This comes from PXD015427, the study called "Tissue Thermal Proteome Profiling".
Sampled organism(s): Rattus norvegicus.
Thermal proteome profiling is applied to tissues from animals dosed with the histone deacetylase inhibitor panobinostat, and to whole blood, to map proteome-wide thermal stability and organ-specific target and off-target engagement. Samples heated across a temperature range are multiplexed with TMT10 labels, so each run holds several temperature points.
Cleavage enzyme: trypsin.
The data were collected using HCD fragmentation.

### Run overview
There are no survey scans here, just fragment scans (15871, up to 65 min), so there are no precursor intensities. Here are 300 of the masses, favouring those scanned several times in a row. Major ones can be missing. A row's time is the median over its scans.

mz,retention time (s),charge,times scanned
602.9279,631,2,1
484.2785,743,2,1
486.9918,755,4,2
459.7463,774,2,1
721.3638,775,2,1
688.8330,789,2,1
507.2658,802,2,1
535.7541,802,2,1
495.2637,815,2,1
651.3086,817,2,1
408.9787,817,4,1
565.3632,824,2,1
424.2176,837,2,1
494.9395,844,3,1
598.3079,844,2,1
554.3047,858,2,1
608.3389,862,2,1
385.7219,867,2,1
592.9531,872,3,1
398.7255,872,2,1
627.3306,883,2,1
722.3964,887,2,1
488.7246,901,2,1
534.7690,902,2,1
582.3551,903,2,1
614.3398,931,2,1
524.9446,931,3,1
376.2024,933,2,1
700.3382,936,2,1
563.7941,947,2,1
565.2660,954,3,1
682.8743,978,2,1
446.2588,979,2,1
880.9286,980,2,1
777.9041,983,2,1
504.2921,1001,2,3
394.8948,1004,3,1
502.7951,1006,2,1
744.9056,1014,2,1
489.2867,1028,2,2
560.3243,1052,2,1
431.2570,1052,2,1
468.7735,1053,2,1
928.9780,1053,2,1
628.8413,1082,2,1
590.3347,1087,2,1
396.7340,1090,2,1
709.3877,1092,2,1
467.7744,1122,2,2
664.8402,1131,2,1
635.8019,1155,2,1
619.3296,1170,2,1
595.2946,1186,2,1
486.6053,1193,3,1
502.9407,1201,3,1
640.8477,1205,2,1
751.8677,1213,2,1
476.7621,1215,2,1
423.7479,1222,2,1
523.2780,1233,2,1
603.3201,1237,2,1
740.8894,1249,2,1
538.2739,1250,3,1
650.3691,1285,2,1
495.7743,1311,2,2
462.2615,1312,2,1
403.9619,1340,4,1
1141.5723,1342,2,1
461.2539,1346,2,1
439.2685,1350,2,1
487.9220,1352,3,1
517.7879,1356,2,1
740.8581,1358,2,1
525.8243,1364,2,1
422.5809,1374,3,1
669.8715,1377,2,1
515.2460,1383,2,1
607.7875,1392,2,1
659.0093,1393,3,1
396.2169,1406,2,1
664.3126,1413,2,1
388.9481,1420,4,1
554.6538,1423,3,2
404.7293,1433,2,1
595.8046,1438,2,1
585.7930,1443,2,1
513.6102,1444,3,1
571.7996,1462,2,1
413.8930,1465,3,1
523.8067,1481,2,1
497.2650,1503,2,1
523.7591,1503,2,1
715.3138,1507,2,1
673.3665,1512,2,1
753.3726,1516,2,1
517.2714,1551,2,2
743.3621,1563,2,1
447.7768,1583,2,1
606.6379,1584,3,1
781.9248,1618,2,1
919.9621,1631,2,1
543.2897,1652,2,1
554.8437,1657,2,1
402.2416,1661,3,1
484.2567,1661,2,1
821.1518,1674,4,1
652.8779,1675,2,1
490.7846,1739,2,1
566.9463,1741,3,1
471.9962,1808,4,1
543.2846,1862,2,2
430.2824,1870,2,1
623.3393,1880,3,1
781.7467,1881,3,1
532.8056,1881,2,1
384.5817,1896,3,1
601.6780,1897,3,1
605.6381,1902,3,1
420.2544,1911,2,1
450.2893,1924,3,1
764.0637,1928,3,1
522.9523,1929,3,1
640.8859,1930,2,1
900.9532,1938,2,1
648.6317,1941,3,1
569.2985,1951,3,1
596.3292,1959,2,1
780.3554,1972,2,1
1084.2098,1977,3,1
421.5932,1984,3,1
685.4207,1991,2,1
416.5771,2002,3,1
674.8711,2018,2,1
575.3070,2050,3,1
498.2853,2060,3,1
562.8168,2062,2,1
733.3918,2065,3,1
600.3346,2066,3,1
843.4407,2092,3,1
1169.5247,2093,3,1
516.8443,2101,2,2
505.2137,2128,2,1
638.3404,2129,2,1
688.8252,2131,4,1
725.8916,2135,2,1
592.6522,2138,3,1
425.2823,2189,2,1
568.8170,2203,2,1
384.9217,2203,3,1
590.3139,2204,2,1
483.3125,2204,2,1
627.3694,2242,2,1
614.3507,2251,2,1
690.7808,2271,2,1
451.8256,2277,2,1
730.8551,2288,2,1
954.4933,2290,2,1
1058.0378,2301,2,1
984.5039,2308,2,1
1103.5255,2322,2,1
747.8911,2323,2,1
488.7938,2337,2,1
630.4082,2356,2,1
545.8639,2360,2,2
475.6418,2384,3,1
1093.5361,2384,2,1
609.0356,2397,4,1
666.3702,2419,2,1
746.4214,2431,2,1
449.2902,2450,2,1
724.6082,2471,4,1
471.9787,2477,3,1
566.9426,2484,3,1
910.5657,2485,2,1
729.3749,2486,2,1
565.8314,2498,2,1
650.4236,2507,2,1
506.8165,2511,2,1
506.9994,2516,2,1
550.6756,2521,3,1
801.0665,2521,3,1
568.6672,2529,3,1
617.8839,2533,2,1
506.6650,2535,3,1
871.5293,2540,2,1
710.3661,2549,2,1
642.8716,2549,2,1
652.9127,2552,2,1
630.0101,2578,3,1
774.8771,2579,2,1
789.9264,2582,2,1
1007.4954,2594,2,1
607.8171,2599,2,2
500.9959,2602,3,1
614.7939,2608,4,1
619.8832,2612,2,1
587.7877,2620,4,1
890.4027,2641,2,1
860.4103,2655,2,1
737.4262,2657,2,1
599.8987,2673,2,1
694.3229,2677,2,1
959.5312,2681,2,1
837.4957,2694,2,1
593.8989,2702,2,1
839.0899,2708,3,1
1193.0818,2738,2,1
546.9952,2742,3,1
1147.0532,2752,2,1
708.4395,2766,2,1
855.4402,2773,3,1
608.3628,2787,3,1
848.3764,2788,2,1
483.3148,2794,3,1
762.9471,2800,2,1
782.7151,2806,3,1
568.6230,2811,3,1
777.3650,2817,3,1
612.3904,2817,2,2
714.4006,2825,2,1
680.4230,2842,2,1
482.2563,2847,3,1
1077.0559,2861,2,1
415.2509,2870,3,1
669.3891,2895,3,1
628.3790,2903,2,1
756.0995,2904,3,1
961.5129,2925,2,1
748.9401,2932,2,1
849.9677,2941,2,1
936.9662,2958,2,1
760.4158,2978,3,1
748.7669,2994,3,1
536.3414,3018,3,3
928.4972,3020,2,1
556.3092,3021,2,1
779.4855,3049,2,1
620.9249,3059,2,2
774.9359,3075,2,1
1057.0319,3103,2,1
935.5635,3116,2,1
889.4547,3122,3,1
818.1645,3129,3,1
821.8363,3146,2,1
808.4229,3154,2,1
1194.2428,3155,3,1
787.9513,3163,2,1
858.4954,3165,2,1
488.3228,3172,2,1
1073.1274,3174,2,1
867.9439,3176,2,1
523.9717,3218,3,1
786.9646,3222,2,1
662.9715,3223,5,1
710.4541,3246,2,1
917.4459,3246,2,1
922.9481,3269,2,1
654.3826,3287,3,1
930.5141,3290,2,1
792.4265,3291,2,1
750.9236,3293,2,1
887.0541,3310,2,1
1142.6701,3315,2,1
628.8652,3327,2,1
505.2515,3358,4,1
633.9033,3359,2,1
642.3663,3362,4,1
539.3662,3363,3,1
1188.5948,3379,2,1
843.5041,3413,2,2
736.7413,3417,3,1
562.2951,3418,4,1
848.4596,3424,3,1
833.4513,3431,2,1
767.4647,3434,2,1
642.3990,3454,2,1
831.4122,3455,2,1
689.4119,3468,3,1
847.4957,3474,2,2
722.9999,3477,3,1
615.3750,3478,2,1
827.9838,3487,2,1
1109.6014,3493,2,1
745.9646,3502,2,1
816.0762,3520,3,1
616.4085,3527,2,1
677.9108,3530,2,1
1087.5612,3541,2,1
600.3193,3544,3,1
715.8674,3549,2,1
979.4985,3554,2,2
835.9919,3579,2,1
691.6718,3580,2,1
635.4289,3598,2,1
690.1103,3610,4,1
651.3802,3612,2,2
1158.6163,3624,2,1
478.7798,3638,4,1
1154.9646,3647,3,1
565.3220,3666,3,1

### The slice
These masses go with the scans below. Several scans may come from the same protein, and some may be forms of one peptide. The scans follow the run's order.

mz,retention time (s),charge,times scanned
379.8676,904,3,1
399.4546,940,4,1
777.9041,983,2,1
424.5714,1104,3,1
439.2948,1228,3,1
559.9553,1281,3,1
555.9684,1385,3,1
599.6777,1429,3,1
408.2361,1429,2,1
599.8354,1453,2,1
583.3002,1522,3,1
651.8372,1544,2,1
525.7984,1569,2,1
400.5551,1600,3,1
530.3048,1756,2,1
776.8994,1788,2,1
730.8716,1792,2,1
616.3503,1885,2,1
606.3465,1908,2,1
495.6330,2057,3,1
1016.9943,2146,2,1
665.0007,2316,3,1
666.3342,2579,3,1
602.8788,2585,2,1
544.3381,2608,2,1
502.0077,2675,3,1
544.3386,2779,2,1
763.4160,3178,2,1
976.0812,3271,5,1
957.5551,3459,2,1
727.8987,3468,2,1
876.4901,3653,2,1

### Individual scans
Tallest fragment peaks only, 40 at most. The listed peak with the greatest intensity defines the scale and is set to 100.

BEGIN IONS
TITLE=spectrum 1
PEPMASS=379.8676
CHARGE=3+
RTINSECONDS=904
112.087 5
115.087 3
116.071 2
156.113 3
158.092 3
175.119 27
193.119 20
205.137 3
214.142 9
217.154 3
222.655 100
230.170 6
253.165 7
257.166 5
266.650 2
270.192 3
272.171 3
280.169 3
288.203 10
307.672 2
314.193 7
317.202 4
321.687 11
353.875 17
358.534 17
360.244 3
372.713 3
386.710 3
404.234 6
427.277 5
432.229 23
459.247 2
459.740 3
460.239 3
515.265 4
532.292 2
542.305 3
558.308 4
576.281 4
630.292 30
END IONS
Ion assignments: y1 +R 175.119 | y3++ +LR 222.655 | y4++ +D 280.169 | b1 +[TMT6plex]-S 317.202 | b2 +D 432.229 | y1-NH3 158.092 | y2-NH3 314.193 | y3-NH3 427.277 | y3-NH3++ 214.142 | y4-NH3 542.305 | b3-CH4SO 515.265 | b4-CH4SO 630.292 | a2 404.234 | parent-CH4SO+++ 358.534 | int(LR) 270.192 | R-NH3 immonium 112.087 | cleaved tag 230.170
Putative IDs:
- [TMT6plex]-SDM[Oxidation]DLRR	99%
Source protein: Alpha-centractin (Actr1a, P85515)

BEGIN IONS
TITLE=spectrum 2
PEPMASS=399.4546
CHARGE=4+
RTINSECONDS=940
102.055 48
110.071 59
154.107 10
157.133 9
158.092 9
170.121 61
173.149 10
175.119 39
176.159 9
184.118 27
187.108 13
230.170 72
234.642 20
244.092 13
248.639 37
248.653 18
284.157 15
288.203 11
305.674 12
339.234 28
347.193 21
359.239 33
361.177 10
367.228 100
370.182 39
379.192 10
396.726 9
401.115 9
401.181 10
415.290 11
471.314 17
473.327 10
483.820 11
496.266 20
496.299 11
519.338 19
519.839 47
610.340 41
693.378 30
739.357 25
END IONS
Ion assignments: y1 +R 175.119 | y2 +I 288.203 | y3 +A 359.239 | y4 +H 496.299 | y4++ 248.653 | y6 +GG 610.340 | y6++ 305.674 | y7++ +M[Oxidation] 379.192 | b1 +[TMT6plex]-H 367.228 | b1++ 184.118 | b2 +E 496.266 | b2++ 248.639 | b3++ +A 284.157 | b5 +GD 739.357 | b5++ 370.182 | y1-NH3 158.092 | y7-CH4SO 693.378 | y7-CH4SO++ 347.193 | b5-H2O++ 361.177 | a1 339.234 | int(AGD) 244.092 | E immonium 102.055 | H immonium 110.071 | cleaved tag 230.170
Putative IDs:
- [TMT6plex]-HEAGDVM[Oxidation]GGHAIR	99%
Source protein: Cathepsin B (Ctsb, P00787)

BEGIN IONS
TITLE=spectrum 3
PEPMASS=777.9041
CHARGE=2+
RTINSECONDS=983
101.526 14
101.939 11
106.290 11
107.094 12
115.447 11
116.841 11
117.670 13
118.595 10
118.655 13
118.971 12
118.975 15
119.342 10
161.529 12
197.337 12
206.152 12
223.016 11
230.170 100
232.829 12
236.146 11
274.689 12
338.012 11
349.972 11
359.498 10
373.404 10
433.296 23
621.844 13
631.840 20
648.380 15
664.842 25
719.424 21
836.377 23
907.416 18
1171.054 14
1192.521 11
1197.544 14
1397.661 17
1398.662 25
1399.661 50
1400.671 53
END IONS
Ion assignments: y2 +GK[TMT6plex] 433.296 | y4 +SQ 648.380 | y5 +A 719.424 | b6 836.377 | b7 +A 907.416 | cleaved tag 230.170
Putative IDs:
- [TMT6plex]-SSSSEEASQGK[TMT6plex]	65%
- none of these	35%
Source protein: Protein FRA10AC1 homolog (Fra10ac1, Q5FVF1), if the peptide is right

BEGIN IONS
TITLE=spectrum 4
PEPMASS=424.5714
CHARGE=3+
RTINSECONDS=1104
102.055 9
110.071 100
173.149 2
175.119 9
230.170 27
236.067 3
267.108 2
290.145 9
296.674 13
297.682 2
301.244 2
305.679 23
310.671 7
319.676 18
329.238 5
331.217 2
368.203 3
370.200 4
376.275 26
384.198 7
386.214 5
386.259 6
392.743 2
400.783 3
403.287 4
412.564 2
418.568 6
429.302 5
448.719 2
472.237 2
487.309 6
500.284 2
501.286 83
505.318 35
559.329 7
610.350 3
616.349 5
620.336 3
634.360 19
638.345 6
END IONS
Ion assignments: y1 +K[TMT6plex] 376.275 | y2 +E 505.318 | y3 +E 634.360 | y4++ +H 386.214 | y6++ +GD 472.237 | b1 +[TMT6plex]-V 329.238 | b2 +G 386.259 | b3 +D 501.286 | b4 +H 638.345 | b4++ 319.676 | b5++ +E 384.198 | b6++ +E 448.719 | y2-H2O 487.309 | y3-H2O 616.349 | b4-H2O 620.336 | b4-H2O++ 310.671 | a1 301.244 | a4 610.350 | parent-H2O+++ 418.568 | int(HE) 267.108 | E immonium 102.055 | H immonium 110.071 | cleaved tag 230.170
Putative IDs:
- [TMT6plex]-VGDHEEK[TMT6plex]	99%
Source protein: Protein arginine N-methyltransferase 6 (Prmt6, A6HV52)

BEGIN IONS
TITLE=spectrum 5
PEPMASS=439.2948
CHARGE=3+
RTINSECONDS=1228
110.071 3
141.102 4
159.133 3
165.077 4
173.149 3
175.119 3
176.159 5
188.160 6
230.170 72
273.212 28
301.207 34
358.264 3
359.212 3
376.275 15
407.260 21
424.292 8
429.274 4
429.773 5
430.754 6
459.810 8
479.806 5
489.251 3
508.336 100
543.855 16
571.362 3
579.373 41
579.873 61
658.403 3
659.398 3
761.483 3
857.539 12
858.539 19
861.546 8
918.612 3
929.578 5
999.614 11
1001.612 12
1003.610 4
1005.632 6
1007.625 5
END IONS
Ion assignments: y1 +K[TMT6plex] 376.275 | y4++ +GGK[TMT6plex] 424.292 | y5 +A 918.612 | y5++ 459.810 | y6++ +P 508.336 | b1 +[TMT6plex]-A 301.207 | y1-H2O 358.264 | a1 273.212 | cleaved tag 230.170
Putative IDs:
- [TMT6plex]-APAGGK[TMT6plex]K[TMT6plex]	98%
Source protein: Histone H2A (H2ax, A0ABK0LP96)

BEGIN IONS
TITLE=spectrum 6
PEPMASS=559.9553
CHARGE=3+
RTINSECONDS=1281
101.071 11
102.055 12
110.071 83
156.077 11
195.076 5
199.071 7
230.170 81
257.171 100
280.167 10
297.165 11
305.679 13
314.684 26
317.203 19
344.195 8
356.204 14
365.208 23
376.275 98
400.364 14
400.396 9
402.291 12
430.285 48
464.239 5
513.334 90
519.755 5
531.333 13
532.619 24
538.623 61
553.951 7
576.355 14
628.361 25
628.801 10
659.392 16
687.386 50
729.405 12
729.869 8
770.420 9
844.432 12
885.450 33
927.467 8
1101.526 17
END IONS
Ion assignments: y1 +K[TMT6plex] 376.275 | y2 +H 513.334 | y2++ 257.171 | y3 +D 628.361 | y3++ 314.684 | y4 +T 729.405 | y4++ 365.208 | y5 +D 844.432 | b1 +[TMT6plex]-S 317.203 | b2 +I 430.285 | b4 +EQ 687.386 | y3-H2O++ 305.679 | y4-H2O++ 356.204 | y6-CH4SO 927.467 | y7-H2O 1101.526 | b5-CH4SO 770.420 | b6-CH4SO 885.450 | a2 402.291 | a3 531.333 | a4 659.392 | parent-CH4SO+++ 538.623 | parent-H2O+++ 553.951 | Q immonium 101.071 | E immonium 102.055 | H immonium 110.071 | cleaved tag 230.170
Putative IDs:
- [TMT6plex]-SIEQM[Oxidation]DTDHK[TMT6plex]	99%
Source protein: Thyroid hormone receptor interactor 11 (Trip11, A0A8I5ZKA2)

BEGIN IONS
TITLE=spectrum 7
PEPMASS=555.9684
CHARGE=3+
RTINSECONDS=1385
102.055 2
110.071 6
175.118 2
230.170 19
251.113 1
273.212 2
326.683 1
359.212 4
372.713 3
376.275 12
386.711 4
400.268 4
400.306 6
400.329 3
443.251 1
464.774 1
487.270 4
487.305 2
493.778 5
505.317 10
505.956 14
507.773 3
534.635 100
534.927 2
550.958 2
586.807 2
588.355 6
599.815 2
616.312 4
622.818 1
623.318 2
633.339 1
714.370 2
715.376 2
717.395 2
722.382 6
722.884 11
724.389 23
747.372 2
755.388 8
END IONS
Ion assignments: y1 +K[TMT6plex] 376.275 | y2 +E 505.317 | y3++ +M[Oxidation] 326.683 | b1 +[TMT6plex]-E 359.212 | b2 +Q 487.270 | b3 +E 616.312 | b4++ +R 386.711 | b5++ +L 443.251 | b6++ +E 507.773 | y2-H2O 487.305 | y3-CH4SO 588.355 | y4-CH4SO 717.395 | b4-NH3 755.388 | parent-CH4SO+++ 534.635 | E immonium 102.055 | cleaved tag 230.170
Putative IDs:
- [TMT6plex]-EQERLEM[Oxidation]EK[TMT6plex]	99%
Source protein: Thyroid hormone receptor interactor 11 (Trip11, A0A8I5ZKA2)

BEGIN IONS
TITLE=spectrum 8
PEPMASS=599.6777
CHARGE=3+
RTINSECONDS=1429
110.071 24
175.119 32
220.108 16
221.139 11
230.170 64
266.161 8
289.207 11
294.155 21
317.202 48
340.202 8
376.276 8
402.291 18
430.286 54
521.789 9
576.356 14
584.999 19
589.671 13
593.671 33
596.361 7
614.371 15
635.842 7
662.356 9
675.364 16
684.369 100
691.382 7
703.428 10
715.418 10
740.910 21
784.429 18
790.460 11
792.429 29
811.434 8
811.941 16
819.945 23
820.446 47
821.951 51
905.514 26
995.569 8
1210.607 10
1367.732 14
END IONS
Ion assignments: y1 +R 175.119 | y7 995.569 | y10++ +STS 635.842 | y11 +P 1367.732 | y11++ 684.369 | y12++ +L 740.910 | b1 +[TMT6plex]-S 317.202 | b2 +L 430.286 | b4 +PS 614.371 | b5 +T 715.418 | y4-NH3 703.428 | y5-NH3 790.460 | y11-H2O++ 675.364 | b4-H2O 596.361 | a1 289.207 | a2 402.291 | parent-H2O+++ 593.671 | cleaved tag 230.170
Putative IDs:
- [TMT6plex]-SLPSTSSTSSTK[TMT6plex]R	99%
Source protein: Nuclear factor 1 A-type (Nfia, P09414)

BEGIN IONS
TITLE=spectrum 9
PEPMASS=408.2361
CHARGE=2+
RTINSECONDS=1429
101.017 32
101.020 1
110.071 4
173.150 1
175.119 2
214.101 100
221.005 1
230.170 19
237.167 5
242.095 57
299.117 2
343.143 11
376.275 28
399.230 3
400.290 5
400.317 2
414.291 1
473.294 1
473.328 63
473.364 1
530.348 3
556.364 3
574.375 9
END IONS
Ion assignments: no ion series assigned
Putative IDs: not identified

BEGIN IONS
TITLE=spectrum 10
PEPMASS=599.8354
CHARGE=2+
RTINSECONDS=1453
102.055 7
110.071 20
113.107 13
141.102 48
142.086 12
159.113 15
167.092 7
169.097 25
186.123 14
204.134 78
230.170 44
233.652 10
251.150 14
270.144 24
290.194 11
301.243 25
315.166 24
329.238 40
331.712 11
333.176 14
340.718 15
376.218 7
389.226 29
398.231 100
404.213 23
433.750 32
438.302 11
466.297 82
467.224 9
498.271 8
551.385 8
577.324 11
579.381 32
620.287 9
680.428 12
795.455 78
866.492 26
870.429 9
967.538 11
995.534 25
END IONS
Ion assignments: no ion series assigned
Putative IDs: unknown

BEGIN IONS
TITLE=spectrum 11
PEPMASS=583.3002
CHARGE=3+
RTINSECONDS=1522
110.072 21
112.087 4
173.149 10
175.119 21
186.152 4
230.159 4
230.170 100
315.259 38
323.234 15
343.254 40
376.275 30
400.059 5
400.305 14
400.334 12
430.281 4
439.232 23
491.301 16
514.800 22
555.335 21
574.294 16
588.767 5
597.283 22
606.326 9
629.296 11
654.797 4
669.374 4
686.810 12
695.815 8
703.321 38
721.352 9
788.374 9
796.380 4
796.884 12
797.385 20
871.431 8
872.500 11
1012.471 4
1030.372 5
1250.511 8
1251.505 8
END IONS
Ion assignments: y1 +K[TMT6plex] 376.275 | y2 +D 491.301 | y3 +D 606.326 | y4 +D 721.352 | y5++ +R 439.232 | y8++ +NSD 597.283 | y9++ +D 654.797 | y10++ +P 703.321 | b1 +[TMT6plex]-I 343.254 | b3 +PD 555.335 | b4 +N 669.374 | b6 +SD 871.431 | b9++ +RDD 629.296 | b10++ +D 686.810 | y8-NH3++ 588.767 | a1 315.259 | R-NH3 immonium 112.087 | cleaved tag 230.170
Putative IDs:
- [TMT6plex]-IPDNSDRDDDK[TMT6plex]	99%
Source protein: Semaphorin 3G (Sema3g, F1LNH0)

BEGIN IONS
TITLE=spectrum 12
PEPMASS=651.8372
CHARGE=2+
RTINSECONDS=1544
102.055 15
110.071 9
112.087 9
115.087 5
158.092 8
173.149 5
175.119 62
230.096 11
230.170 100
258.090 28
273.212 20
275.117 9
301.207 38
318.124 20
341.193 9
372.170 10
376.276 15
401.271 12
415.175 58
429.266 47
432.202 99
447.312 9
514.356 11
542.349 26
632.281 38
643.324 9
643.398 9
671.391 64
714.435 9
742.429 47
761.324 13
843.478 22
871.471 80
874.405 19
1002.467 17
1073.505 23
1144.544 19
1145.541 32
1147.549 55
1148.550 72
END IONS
Ion assignments: y1 +R 175.119 | y3 +PC[Carbamidomethyl] 432.202 | y5 +AE 632.281 | y6 +E 761.324 | y7 +L 874.405 | y8 +Q 1002.467 | b1 +[TMT6plex]-A 301.207 | b2 +Q 429.266 | b3 +L 542.349 | b4 +E 671.391 | b5 +A 742.429 | b6 +E 871.471 | y1-NH3 158.092 | y2-NH3 318.124 | y3-NH3 415.175 | a1 273.212 | a2 401.271 | a3 514.356 | a4 643.398 | a5 714.435 | a6 843.478 | parent-NH3++ 643.324 | int(PC[Carbamidomethyl]-CO) 230.096 | int(PC[Carbamidomethyl]) 258.090 | E immonium 102.055 | R-NH3 immonium 112.087 | cleaved tag 230.170
Putative IDs:
- [TMT6plex]-AQLEAEPC[Carbamidomethyl]R	99%
Source protein: Thyroid hormone receptor interactor 11 (Trip11, A0A8I5ZKA2)

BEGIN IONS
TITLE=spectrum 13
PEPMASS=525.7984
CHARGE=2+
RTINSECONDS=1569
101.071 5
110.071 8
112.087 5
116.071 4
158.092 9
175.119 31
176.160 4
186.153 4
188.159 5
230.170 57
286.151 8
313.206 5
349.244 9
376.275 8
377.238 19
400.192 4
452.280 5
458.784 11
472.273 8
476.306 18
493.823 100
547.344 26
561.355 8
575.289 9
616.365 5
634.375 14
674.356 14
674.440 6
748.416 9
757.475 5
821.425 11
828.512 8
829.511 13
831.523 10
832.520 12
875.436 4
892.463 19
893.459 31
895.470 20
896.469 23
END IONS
Ion assignments: y1 +R 175.119 | y5 575.289 | y6 +V 674.356 | b1 +[TMT6plex]-F 377.238 | b2 +V 476.306 | b3 +A 547.344 | b4 +S 634.375 | b5 +N 748.416 | y1-NH3 158.092 | y2-NH3 286.151 | y3-NH3 400.192 | b4-H2O 616.365 | a1 349.244 | Q immonium 101.071 | R-NH3 immonium 112.087 | cleaved tag 230.170
Putative IDs:
- [TMT6plex]-FVASNQR	99%
Source protein: Leukocyte surface antigen CD47 (Cd47, P97829)

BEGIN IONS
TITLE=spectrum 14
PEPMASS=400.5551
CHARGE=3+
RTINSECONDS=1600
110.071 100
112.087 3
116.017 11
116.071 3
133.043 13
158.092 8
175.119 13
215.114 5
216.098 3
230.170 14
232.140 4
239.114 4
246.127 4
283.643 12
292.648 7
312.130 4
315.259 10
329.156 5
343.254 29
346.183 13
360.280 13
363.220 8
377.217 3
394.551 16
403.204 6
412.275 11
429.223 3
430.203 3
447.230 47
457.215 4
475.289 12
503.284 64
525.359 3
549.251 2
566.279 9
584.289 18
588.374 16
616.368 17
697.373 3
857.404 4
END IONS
Ion assignments: y1 +R 175.119 | y2 +G 232.140 | y3 +N 346.183 | y4 +T 447.230 | y5 +H 584.289 | y5++ 292.648 | y6 +I 697.373 | y7 +C[Carbamidomethyl] 857.404 | b1 +[TMT6plex]-I 343.254 | b2 +C[Carbamidomethyl] 503.284 | b3 +I 616.368 | b4++ +H 377.217 | y1-NH3 158.092 | y2-NH3 215.114 | y3-NH3 329.156 | y4-H2O 429.223 | y4-NH3 430.203 | y5-H2O 566.279 | y5-H2O++ 283.643 | a1 315.259 | a2 475.289 | a3 588.374 | parent-H2O+++ 394.551 | int(TN) 216.098 | int(HT) 239.114 | H immonium 110.071 | R-NH3 immonium 112.087 | C(cam) immonium 133.043 | cleaved tag 230.170
Putative IDs:
- [TMT6plex]-IC[Carbamidomethyl]IHTNGR	99%
Source protein: Cathepsin B (Ctsb, P00787)

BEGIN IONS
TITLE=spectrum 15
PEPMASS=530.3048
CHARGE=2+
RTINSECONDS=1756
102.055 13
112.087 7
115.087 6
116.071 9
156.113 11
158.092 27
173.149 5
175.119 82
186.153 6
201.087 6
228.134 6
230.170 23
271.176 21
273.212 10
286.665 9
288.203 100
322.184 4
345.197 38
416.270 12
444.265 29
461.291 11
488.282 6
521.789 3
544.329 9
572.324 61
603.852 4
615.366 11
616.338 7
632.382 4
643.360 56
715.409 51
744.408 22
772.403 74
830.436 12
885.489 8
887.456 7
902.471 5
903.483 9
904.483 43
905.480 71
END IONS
Ion assignments: y1 +R 175.119 | y2 +L 288.203 | y4 +AE 488.282 | y5 +Q 616.338 | y6 +V 715.409 | b1 +[TMT6plex]-D 345.197 | b2 +V 444.265 | b3 +Q 572.324 | b4 +A 643.360 | b5 +E 772.403 | b6 +L 885.489 | y1-NH3 158.092 | y2-NH3 271.176 | a2 416.270 | a3 544.329 | a4 615.366 | a5 744.408 | parent-NH3++ 521.789 | int(AE) 201.087 | int(VQ) 228.134 | E immonium 102.055 | R-NH3 immonium 112.087 | cleaved tag 230.170
Putative IDs:
- [TMT6plex]-DVQAELR	99%
Source protein: Structural maintenance of chromosomes protein (Smc2, D4A5Q2)

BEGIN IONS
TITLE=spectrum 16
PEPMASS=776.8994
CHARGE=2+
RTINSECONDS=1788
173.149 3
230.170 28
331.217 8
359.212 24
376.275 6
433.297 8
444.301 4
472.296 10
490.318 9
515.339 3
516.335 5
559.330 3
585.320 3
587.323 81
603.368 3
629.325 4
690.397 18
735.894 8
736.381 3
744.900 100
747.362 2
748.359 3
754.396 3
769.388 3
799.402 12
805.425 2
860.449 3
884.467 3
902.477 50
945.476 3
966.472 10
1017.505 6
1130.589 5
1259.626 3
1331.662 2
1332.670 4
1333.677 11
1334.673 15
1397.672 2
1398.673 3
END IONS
Ion assignments: y1 +K[TMT6plex] 376.275 | y2 +G 433.297 | y5 +SSM[Oxidation] 754.396 | y7 +PD 966.472 | b1 +[TMT6plex]-E 359.212 | b2 +L 472.296 | b3 +D 587.323 | b5 +PD 799.402 | y3-CH4SO 516.335 | y4-CH4SO 603.368 | y5-CH4SO 690.397 | y5-H2O 736.381 | y6-CH4SO 805.425 | y7-CH4SO 902.477 | y8-CH4SO 1017.505 | y9-CH4SO 1130.589 | a1 331.217 | a2 444.301 | a3 559.330 | parent-CH4SO++ 744.900 | cleaved tag 230.170
Putative IDs:
- [TMT6plex]-ELDPDSSM[Oxidation]GK[TMT6plex]	99%
Source protein: SH3 domain-binding protein 1 (Sh3bp1, D3ZFJ3)

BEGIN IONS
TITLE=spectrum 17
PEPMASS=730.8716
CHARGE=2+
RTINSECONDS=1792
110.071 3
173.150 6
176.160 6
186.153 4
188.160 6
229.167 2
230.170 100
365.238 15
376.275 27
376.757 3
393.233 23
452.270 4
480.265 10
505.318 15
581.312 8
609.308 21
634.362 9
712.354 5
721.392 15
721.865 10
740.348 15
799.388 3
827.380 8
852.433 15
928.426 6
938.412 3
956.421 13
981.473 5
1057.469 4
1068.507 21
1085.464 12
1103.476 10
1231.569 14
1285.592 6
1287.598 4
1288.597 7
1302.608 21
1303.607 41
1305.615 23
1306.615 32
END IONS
Ion assignments: y1 +K[TMT6plex] 376.275 | y2 +E 505.318 | y3 +E 634.362 | y4 +S 721.392 | y5 +M 852.433 | y6 +E 981.473 | y7 +S 1068.507 | b1 +[TMT6plex]-Y 393.233 | b2 +S 480.265 | b3 +E 609.308 | b4 +M 740.348 | b5 +S 827.380 | b6 +E 956.421 | b7 +E 1085.464 | b6-H2O 938.412 | a1 365.238 | a2 452.270 | a3 581.312 | a4 712.354 | a5 799.388 | a6 928.426 | a7 1057.469 | parent-H2O++ 721.865 | cleaved tag 230.170
Putative IDs:
- [TMT6plex]-YSEMSEEK[TMT6plex]	99%
Source protein: U2 snRNP-associated SURP motif-containing protein (U2surp, A0A8I5ZXP5)

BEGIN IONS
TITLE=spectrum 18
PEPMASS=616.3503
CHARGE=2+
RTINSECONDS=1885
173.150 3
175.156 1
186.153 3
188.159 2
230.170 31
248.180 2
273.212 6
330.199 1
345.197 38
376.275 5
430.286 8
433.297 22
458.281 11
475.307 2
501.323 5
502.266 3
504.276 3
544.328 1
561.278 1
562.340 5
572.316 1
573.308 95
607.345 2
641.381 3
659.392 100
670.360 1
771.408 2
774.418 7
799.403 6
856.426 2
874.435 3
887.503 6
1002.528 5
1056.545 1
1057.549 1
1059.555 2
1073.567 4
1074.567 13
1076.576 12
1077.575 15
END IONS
Ion assignments: y1 +K[TMT6plex] 376.275 | y2 +G 433.297 | y3 +E 562.340 | y4 +P 659.392 | y4++ 330.199 | y5 +D 774.418 | y6 +I 887.503 | b1 +[TMT6plex]-D 345.197 | b2 +I 458.281 | b3 +D 573.308 | b4 +P 670.360 | b5 +E 799.403 | b6 +G 856.426 | y3-H2O 544.328 | y4-H2O 641.381 | a2 430.286 | a5 771.408 | parent-H2O++ 607.345 | cleaved tag 230.170
Putative IDs:
- [TMT6plex]-DIDPEGK[TMT6plex]	99%
Source protein: RNA polymerase II, I and III subunit H (Polr2h, A0ABK0LLB2)

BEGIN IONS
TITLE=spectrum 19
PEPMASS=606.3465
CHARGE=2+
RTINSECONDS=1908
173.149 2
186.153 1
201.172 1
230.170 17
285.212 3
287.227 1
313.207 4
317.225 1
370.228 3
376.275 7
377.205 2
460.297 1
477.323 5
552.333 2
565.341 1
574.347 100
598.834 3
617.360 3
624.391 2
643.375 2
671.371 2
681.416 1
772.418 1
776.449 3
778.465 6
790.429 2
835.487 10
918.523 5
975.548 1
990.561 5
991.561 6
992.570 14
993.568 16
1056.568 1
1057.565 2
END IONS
Ion assignments: y1 +K[TMT6plex] 376.275 | y2 +T 477.323 | y3 +F 624.391 | y4 +G 681.416 | y5 +P 778.465 | y6 +G 835.487 | b1 +[TMT6plex]-M[Oxidation] 377.205 | y2-NH3 460.297 | b2-CH4SO 370.228 | b5-CH4SO 671.371 | b6-CH4SO 772.418 | parent-CH4SO++ 574.347 | cleaved tag 230.170
Putative IDs:
- [TMT6plex]-M[Oxidation]GPGFTK[TMT6plex]	90%
Source protein: Prostaglandin G/H synthase 1 (Ptgs1, Q63921)

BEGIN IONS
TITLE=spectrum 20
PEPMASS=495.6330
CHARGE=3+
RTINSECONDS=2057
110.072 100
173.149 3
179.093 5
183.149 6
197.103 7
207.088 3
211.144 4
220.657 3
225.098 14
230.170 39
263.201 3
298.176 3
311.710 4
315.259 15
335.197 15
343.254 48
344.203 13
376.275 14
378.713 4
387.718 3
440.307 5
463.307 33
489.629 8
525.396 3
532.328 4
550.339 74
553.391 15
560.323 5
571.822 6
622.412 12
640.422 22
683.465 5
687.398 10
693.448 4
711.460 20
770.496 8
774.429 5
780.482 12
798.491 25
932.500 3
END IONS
Ion assignments: y1 +K[TMT6plex] 376.275 | y2 +S 463.307 | y3 +S 550.339 | y4 +H 687.398 | y4++ 344.203 | y5 +S 774.429 | y5++ 387.718 | y7 +SA 932.500 | y9++ +PI 571.822 | b1 +[TMT6plex]-L 343.254 | b2 +P 440.307 | b3 +I 553.391 | b4 +S 640.422 | b5 +A 711.460 | b6 +S 798.491 | y3-H2O 532.328 | y4-H2O++ 335.197 | y5-H2O++ 378.713 | b4-H2O 622.412 | b5-H2O 693.448 | b6-H2O 780.482 | a1 315.259 | a3 525.396 | a5 683.465 | a6 770.496 | parent-H2O+++ 489.629 | int(PI-CO) 183.149 | int(SH-CO) 197.103 | int(SH-H2O) 207.088 | int(PI) 211.144 | int(SH) 225.098 | int(PIS) 298.176 | H immonium 110.072 | cleaved tag 230.170
Putative IDs:
- [TMT6plex]-LPISASHSSK[TMT6plex]	99%
Source protein: Nuclear pore complex protein Nup98-Nup96 (Nup98, P49793)

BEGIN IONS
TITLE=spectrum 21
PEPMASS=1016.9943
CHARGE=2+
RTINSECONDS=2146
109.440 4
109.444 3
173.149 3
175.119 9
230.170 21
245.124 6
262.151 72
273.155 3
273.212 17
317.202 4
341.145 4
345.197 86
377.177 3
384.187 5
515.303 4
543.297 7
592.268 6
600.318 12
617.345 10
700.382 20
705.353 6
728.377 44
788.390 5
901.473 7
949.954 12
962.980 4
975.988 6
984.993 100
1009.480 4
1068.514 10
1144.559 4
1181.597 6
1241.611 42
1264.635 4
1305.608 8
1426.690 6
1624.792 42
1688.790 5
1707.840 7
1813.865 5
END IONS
Ion assignments: y1 +R 175.119 | y2 +S 262.151 | y3 +D 377.177 | y6 +GGT 592.268 | y7 +L 705.353 | y13 1305.608 | y17 1688.790 | b1 +[TMT6plex]-D 345.197 | b3 +PT 543.297 | b4 +G 600.318 | b5 +Q 728.377 | b9 1068.514 | b10 +L 1181.597 | y2-NH3 245.124 | y8-CH4SO 788.390 | y9-CH4SO 901.473 | y12-CH4SO 1144.559 | y13-CH4SO 1241.611 | y15-CH4SO 1426.690 | y17-CH4SO 1624.792 | b11-CH4SO 1264.635 | b16-CH4SO 1707.840 | a1 317.202 | a3 515.303 | a5 700.382 | parent-CH4SO++ 984.993 | int(PGGE) 341.145 | int(PTGQ) 384.187 | cleaved tag 230.170
Putative IDs:
- [TMT6plex]-DPTGQPGGELM[Oxidation]LGGTDSR	99%
Source protein: Cathepsin D (Ctsd, P24268)

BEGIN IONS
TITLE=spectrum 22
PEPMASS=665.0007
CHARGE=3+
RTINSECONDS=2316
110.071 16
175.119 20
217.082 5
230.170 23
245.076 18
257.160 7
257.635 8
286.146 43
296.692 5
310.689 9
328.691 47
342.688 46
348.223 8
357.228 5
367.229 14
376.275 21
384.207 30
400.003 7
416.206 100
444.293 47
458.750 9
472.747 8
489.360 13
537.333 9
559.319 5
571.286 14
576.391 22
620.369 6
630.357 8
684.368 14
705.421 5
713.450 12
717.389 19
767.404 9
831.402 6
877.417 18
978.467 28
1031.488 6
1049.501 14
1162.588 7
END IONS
Ion assignments: y1 +R 175.119 | y4 +GIV 444.293 | y5 +D 559.319 | y6 +A 630.357 | y7 +S 717.389 | y8 +C[Carbamidomethyl] 877.417 | y9 +T 978.467 | y10 +A 1049.501 | y11 +L 1162.588 | b1 +[TMT6plex]-H 367.229 | b2++ +M[Oxidation] 257.635 | b3 +G 571.286 | b3++ 286.146 | b4 +L 684.368 | b4++ 342.688 | b5 +M[Oxidation] 831.402 | b5++ 416.206 | b6++ +L 472.747 | y2-NH3 257.160 | y10-H2O 1031.488 | b4-CH4SO 620.369 | b5-CH4SO 767.404 | H immonium 110.071 | cleaved tag 230.170
Putative IDs:
- [TMT6plex]-HM[Oxidation]GLM[Oxidation]LATC[Carbamidomethyl]SADGIVR	99%
Source protein: Nucleoporin SEH1 (rCG_46902, A6IXW2)

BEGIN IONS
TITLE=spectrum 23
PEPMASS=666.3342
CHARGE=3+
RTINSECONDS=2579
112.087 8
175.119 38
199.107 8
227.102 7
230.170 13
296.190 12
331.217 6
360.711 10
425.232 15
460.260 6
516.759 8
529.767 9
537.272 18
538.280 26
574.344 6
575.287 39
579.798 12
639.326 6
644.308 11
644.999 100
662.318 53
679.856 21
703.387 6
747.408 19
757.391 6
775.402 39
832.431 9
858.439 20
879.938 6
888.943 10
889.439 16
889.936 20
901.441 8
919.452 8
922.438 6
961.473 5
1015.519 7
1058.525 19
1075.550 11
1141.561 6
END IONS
Ion assignments: y1 +R 175.119 | y4++ +FLR 296.190 | y5++ +E 360.711 | y6++ +E 425.232 | y8 +PE 1075.550 | y8++ 538.280 | b1 +[TMT6plex]-T 331.217 | b2 +E 460.260 | b3 +D 575.287 | b4 +S 662.318 | b5 +L 775.402 | b6 +M[Oxidation] 922.438 | y4-NH3 574.344 | y5-NH3 703.387 | y6-NH3 832.431 | y7-NH3 961.473 | y8-NH3 1058.525 | y8-NH3++ 529.767 | b4-H2O 644.308 | b5-H2O 757.391 | b6-CH4SO 858.439 | a5 747.408 | parent-CH4SO+++ 644.999 | int(PE-CO) 199.107 | int(PE) 227.102 | R-NH3 immonium 112.087 | cleaved tag 230.170
Putative IDs:
- [TMT6plex]-TEDSLM[Oxidation]PEEEFLRR	99%
Source protein: Splicing factor 3A subunit 1 (Sf3a1, D3ZQM0)

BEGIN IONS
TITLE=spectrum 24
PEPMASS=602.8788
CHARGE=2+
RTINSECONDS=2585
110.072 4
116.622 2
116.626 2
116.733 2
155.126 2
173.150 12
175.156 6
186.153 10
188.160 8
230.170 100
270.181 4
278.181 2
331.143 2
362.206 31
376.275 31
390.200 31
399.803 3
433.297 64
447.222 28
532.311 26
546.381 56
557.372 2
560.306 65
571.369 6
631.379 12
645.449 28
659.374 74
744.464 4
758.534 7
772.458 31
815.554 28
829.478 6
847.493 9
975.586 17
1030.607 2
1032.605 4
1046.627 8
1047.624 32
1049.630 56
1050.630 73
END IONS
Ion assignments: y1 +K[TMT6plex] 376.275 | y2 +G 433.297 | y3 +I 546.381 | y4 +V 645.449 | y5 +L 758.534 | y6 +G 815.554 | b1 +[TMT6plex]-C[Carbamidomethyl] 390.200 | b2 +G 447.222 | b3 +L 560.306 | b4 +V 659.374 | b5 +I 772.458 | b6 +G 829.478 | a1 362.206 | a3 532.311 | a4 631.379 | a5 744.464 | int(GLV) 270.181 | cleaved tag 230.170
Putative IDs:
- [TMT6plex]-C[Carbamidomethyl]GLVIGK[TMT6plex]	99%
Source protein: Far upstream element binding protein 3 (Fubp3, G3V829)

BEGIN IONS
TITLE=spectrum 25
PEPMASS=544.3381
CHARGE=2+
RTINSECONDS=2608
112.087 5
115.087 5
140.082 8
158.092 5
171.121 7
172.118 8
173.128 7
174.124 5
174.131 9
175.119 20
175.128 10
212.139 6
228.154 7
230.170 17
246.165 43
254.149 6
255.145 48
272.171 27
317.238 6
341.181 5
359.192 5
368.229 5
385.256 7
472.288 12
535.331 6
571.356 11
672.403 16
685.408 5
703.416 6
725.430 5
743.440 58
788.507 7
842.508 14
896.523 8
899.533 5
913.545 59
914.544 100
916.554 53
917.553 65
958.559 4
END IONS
Ion assignments: y1 +R 175.119 | y2 +P 272.171 | y3 +L 385.256 | y4 +S 472.288 | y5 +V 571.356 | y6 +T 672.403 | b5 703.416 | y1-NH3 158.092 | y2-NH3 255.145 | y3-NH3 368.229 | b5-H2O 685.408 | parent-H2O++ 535.331 | R-NH3 immonium 112.087 | cleaved tag 230.170
Putative IDs:
- [TMT6plex]-VSTVSLPR	98%
Source protein: Cationic trypsin-3 (Try3, P08426) (or a close relative)

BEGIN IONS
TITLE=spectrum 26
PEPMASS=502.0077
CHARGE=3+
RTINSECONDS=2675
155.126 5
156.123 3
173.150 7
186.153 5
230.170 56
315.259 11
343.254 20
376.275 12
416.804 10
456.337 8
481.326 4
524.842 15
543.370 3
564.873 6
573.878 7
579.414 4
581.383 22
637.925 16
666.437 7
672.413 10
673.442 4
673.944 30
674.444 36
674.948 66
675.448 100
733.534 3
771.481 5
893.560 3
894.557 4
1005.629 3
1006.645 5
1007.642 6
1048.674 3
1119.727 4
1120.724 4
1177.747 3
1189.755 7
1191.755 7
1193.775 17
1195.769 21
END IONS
Ion assignments: y1 +K[TMT6plex] 376.275 | y2 +K[TMT6plex] 733.534 | y3++ +V 416.804 | y4++ +E 481.326 | y5 +S 1048.674 | y5++ 524.842 | y6++ +L 581.383 | b1 +[TMT6plex]-L 343.254 | b2 +L 456.337 | b3 +S 543.370 | b4 +E 672.413 | b5 +V 771.481 | b6++ +K[TMT6plex] 564.873 | a1 315.259 | cleaved tag 230.170
Putative IDs:
- [TMT6plex]-LLSEVK[TMT6plex]K[TMT6plex]	99%
Source protein: Alpha-centractin (Actr1a, P85515)

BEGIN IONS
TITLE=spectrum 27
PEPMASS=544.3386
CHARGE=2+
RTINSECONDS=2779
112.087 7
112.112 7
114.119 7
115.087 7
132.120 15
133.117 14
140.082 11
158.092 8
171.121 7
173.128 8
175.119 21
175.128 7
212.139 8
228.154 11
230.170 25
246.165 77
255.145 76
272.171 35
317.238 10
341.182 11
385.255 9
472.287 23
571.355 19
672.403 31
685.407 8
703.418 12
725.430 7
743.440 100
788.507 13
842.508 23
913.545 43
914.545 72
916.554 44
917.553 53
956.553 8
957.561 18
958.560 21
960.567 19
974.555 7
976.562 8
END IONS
Same precursor as scan 25, but 3 min later. The peaks in common include that scan's b5, y1, y2, y3, y4, y5 and y6.
Ion assignments: y1 +R 175.119 | y2 +P 272.171 | y3 +L 385.255 | y4 +S 472.287 | y5 +V 571.355 | y6 +T 672.403 | b5 703.418 | y1-NH3 158.092 | y2-NH3 255.145 | b5-H2O 685.407 | R-NH3 immonium 112.087 | cleaved tag 230.170
Putative IDs:
- [TMT6plex]-VSTVSLPR	98%
Source protein: Cationic trypsin-3 (Try3, P08426) (or a close relative)

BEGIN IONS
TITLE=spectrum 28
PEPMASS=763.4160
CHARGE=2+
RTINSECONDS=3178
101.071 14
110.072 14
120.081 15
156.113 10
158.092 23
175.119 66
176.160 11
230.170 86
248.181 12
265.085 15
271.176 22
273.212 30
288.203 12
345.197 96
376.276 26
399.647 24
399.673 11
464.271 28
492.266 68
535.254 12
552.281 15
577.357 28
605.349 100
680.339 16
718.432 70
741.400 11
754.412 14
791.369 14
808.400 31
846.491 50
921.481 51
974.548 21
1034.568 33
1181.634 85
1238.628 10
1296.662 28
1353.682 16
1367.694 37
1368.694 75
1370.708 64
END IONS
Ion assignments: y1 +R 175.119 | y2 +L 288.203 | y4 +TM[Dioxidation] 552.281 | y5 +Q 680.339 | y6 +Q 808.400 | y7 +L 921.481 | y8 +L 1034.568 | y9 +F 1181.634 | b1 +[TMT6plex]-D 345.197 | b2 +F 492.266 | b3 +L 605.349 | b4 +L 718.432 | b5 +Q 846.491 | b6 +Q 974.548 | b8 +TM[Dioxidation] 1238.628 | y1-NH3 158.092 | y2-NH3 271.176 | y4-NH3 535.254 | y6-NH3 791.369 | a2 464.271 | a3 577.357 | parent-H2O++ 754.412 | int(TM[Dioxidation]) 265.085 | Q immonium 101.071 | F immonium 120.081 | cleaved tag 230.170
Putative IDs:
- [TMT6plex]-DFLLQQTM[Dioxidation]LR	85%
- none of these	15%
Source protein: Lactoylglutathione lyase (Glo1, Q6P7Q4)

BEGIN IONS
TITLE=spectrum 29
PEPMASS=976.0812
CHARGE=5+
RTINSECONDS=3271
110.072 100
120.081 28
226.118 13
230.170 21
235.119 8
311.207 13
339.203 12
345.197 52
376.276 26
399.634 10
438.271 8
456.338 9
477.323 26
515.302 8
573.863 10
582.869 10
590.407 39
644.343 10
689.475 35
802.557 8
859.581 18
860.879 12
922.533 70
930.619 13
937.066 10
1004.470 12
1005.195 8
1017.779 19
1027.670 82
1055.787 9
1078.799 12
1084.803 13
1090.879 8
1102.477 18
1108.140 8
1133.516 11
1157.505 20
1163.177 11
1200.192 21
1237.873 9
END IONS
Ion assignments: y1 +K[TMT6plex] 376.276 | y2 +T 477.323 | y3 +L 590.407 | y4 +V 689.475 | y5 +I 802.557 | y6 +G 859.581 | y7 +A 930.619 | y8 +P 1027.670 | y9++ +H 582.869 | b1 +[TMT6plex]-N[Deamidated] 345.197 | b3 +GL 515.302 | b4 +E 644.343 | b8 1004.470 | b9 +E 1133.516 | b14++ 860.879 | b28+++ 1108.140 | y9-H2O++ 573.863 | int(PAG) 226.118 | int(HP) 235.119 | int(PAGI) 339.203 | int(PAGIV) 438.271 | H immonium 110.072 | F immonium 120.081 | cleaved tag 230.170
Putative IDs:
- [TMT6plex]-N[Deamidated]GLEGSSEETSFHDESLQDDRDEIENSAFQIHPAGIVLTK[TMT6plex] selected as M+2	90%
Source protein: Nuclear pore complex protein Nup98-Nup96 (Nup98, P49793)

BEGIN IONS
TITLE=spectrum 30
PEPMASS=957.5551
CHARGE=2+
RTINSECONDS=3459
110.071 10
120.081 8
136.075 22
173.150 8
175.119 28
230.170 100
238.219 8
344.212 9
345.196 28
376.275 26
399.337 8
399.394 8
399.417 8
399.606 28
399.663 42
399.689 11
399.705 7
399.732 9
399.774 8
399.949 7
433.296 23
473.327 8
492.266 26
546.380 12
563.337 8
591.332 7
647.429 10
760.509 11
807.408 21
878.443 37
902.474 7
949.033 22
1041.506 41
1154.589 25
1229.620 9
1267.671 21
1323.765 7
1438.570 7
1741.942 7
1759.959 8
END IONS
Ion assignments: y1 +K[TMT6plex] 376.275 | y2 +G 433.296 | y3 +L 546.380 | y4 +T 647.429 | y5 +I 760.509 | y10 1323.765 | b1 +[TMT6plex]-D 345.196 | b2 +F 492.266 | b3 +V 591.332 | b5 +SE 807.408 | b6 +A 878.443 | b7 +Y 1041.506 | b8 +L 1154.589 | b9 +I 1267.671 | a3 563.337 | parent-NH3++ 949.033 | F immonium 120.081 | Y immonium 136.075 | cleaved tag 230.170
Putative IDs:
- [TMT6plex]-DFVSEAYLITLGK[TMT6plex]	60%
- [TMT6plex]-DFVSEAYLLTLGK[TMT6plex]	40%
Source protein: Cytoplasmic FMR1-interacting protein (Cyfip1, A0ABK0LKV3)

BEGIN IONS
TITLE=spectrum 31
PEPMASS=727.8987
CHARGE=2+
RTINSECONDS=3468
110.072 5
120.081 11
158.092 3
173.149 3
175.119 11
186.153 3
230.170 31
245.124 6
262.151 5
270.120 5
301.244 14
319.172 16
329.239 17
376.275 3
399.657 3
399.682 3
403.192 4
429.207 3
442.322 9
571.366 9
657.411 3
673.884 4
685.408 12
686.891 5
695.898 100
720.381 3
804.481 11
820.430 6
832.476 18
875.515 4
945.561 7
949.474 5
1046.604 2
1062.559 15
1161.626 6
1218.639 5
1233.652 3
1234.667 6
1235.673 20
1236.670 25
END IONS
Ion assignments: y1 +R 175.119 | y2 +S 262.151 | b1 +[TMT6plex]-V 329.239 | b2 +L 442.322 | b3 +E 571.366 | b4 +N 685.408 | b5 +F 832.476 | b6 +L 945.561 | b7 +T 1046.604 | y1-NH3 158.092 | y2-NH3 245.124 | y7-CH4SO 820.430 | y8-CH4SO 949.474 | y9-CH4SO 1062.559 | a1 301.244 | a4 657.411 | a5 804.481 | parent-CH4SO++ 695.898 | F immonium 120.081 | cleaved tag 230.170
Putative IDs:
- [TMT6plex]-VLENFLTM[Oxidation]SR	99%
Source protein: E3 ubiquitin/ISG15 ligase TRIM25 (Trim25, Q6P7B3)

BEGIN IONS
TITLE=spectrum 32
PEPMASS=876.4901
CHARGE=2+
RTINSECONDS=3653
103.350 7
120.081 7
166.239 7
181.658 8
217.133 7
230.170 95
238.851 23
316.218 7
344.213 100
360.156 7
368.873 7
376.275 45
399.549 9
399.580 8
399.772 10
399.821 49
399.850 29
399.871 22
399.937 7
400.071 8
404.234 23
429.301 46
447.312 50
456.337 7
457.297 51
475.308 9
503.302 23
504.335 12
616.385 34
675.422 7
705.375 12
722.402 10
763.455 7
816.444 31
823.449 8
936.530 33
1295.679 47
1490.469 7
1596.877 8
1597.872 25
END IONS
Ion assignments: y1 +K[TMT6plex] 376.275 | y2 +Q 504.335 | y3 +W[Dioxidation] 722.402 | y4 +T 823.449 | y5 +L 936.530 | y8 +PFD 1295.679 | b1 +[TMT6plex]-N 344.213 | b2 +L 457.297 | b5 +PFD 816.444 | y3-NH3 705.375 | a1 316.218 | a2 429.301 | int(PFD) 360.156 | F immonium 120.081 | cleaved tag 230.170
Putative IDs:
- [TMT6plex]-NLPFDLTW[Dioxidation]QK[TMT6plex]	90%
Source protein: Myelin expression factor 2 (Myef2, A0A0G2K402)

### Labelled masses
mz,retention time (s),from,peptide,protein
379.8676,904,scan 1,[TMT6plex]-SDM[Oxidation]DLRR,Actr1a
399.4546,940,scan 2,[TMT6plex]-HEAGDVM[Oxidation]GGHAIR,Ctsb
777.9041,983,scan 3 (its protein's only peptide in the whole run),[TMT6plex]-SSSSEEASQGK[TMT6plex] (uncertain),"Fra10ac1, if the peptide is right (rests on one peptide)"
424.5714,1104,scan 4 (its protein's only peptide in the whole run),[TMT6plex]-VGDHEEK[TMT6plex],Prmt6 (rests on one peptide)
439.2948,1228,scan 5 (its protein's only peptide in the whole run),[TMT6plex]-APAGGK[TMT6plex]K[TMT6plex],H2ax (rests on one peptide)
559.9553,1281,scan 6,[TMT6plex]-SIEQM[Oxidation]DTDHK[TMT6plex],Trip11
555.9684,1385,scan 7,[TMT6plex]-EQERLEM[Oxidation]EK[TMT6plex],Trip11
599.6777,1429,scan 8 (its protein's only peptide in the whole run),[TMT6plex]-SLPSTSSTSSTK[TMT6plex]R,Nfia (rests on one peptide)
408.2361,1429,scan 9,unassigned,-
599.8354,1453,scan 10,unassigned,-
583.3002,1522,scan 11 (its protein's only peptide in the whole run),[TMT6plex]-IPDNSDRDDDK[TMT6plex],Sema3g (rests on one peptide)
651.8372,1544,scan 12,[TMT6plex]-AQLEAEPC[Carbamidomethyl]R,Trip11
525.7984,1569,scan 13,[TMT6plex]-FVASNQR,Cd47
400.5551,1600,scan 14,[TMT6plex]-IC[Carbamidomethyl]IHTNGR,Ctsb
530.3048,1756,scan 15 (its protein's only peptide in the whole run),[TMT6plex]-DVQAELR,Smc2 (rests on one peptide)
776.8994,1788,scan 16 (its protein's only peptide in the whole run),[TMT6plex]-ELDPDSSM[Oxidation]GK[TMT6plex],Sh3bp1 (rests on one peptide)
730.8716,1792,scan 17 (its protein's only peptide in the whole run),[TMT6plex]-YSEMSEEK[TMT6plex],U2surp (rests on one peptide)
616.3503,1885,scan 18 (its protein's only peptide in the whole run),[TMT6plex]-DIDPEGK[TMT6plex],Polr2h (rests on one peptide)
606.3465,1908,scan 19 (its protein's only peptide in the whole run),[TMT6plex]-M[Oxidation]GPGFTK[TMT6plex],Ptgs1 (rests on one peptide)
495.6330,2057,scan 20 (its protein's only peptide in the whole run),[TMT6plex]-LPISASHSSK[TMT6plex],Nup98 (rests on one peptide)
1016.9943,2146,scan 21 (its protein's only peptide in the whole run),[TMT6plex]-DPTGQPGGELM[Oxidation]LGGTDSR,Ctsd (rests on one peptide)
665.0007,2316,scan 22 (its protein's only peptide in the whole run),[TMT6plex]-HM[Oxidation]GLM[Oxidation]LATC[Carbamidomethyl]SADGIVR,Nucleoporin SEH1 (A6IXW2) (rests on one peptide)
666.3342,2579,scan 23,[TMT6plex]-TEDSLM[Oxidation]PEEEFLRR,Sf3a1
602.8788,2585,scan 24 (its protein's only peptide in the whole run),[TMT6plex]-C[Carbamidomethyl]GLVIGK[TMT6plex],Fubp3 (rests on one peptide)
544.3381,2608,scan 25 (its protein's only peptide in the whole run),[TMT6plex]-VSTVSLPR,Try3 (or a close relative) (rests on one peptide)
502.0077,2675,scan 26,[TMT6plex]-LLSEVK[TMT6plex]K[TMT6plex],Actr1a
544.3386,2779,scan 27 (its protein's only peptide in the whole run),[TMT6plex]-VSTVSLPR,Try3 (or a close relative) (rests on one peptide)
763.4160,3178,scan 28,[TMT6plex]-DFLLQQTM[Dioxidation]LR,Glo1
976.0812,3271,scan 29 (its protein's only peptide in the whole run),[TMT6plex]-N[Deamidated]GLEGSSEETSFHDESLQDDRDEIENSAFQIHPAGIVLTK[TMT6plex] selected as M+2,Nup98 (rests on one peptide)
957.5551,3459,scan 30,[TMT6plex]-DFVSEAYLITLGK[TMT6plex] (I or L uncertain),Cyfip1
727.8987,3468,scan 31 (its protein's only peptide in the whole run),[TMT6plex]-VLENFLTM[Oxidation]SR,Trim25 (rests on one peptide)
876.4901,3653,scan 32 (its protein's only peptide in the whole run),[TMT6plex]-NLPFDLTW[Dioxidation]QK[TMT6plex],Myef2 (rests on one peptide)

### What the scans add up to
- Scans 1 and 26: 2 peptides of Alpha-centractin (Actr1a, P85515). These scans cover residues 286-292 and 314-320 of its 376 residues.
- Scans 2 and 14: 2 peptides of Cathepsin B (Ctsb, P00787). These scans cover residues 121-128 and 269-281 of its 339 residues.
- Scans 6, 7 and 12: 3 peptides of Thyroid hormone receptor interactor 11 (Trip11, A0A8I5ZKA2). These scans cover residues 333-341, 679-687 and 741-750 of its 1914 residues.
- Scans 20 and 29: 2 peptides of Nuclear pore complex protein Nup98-Nup96 (Nup98, P49793). These scans cover residues 699-738 and 1030-1039 of its 1816 residues.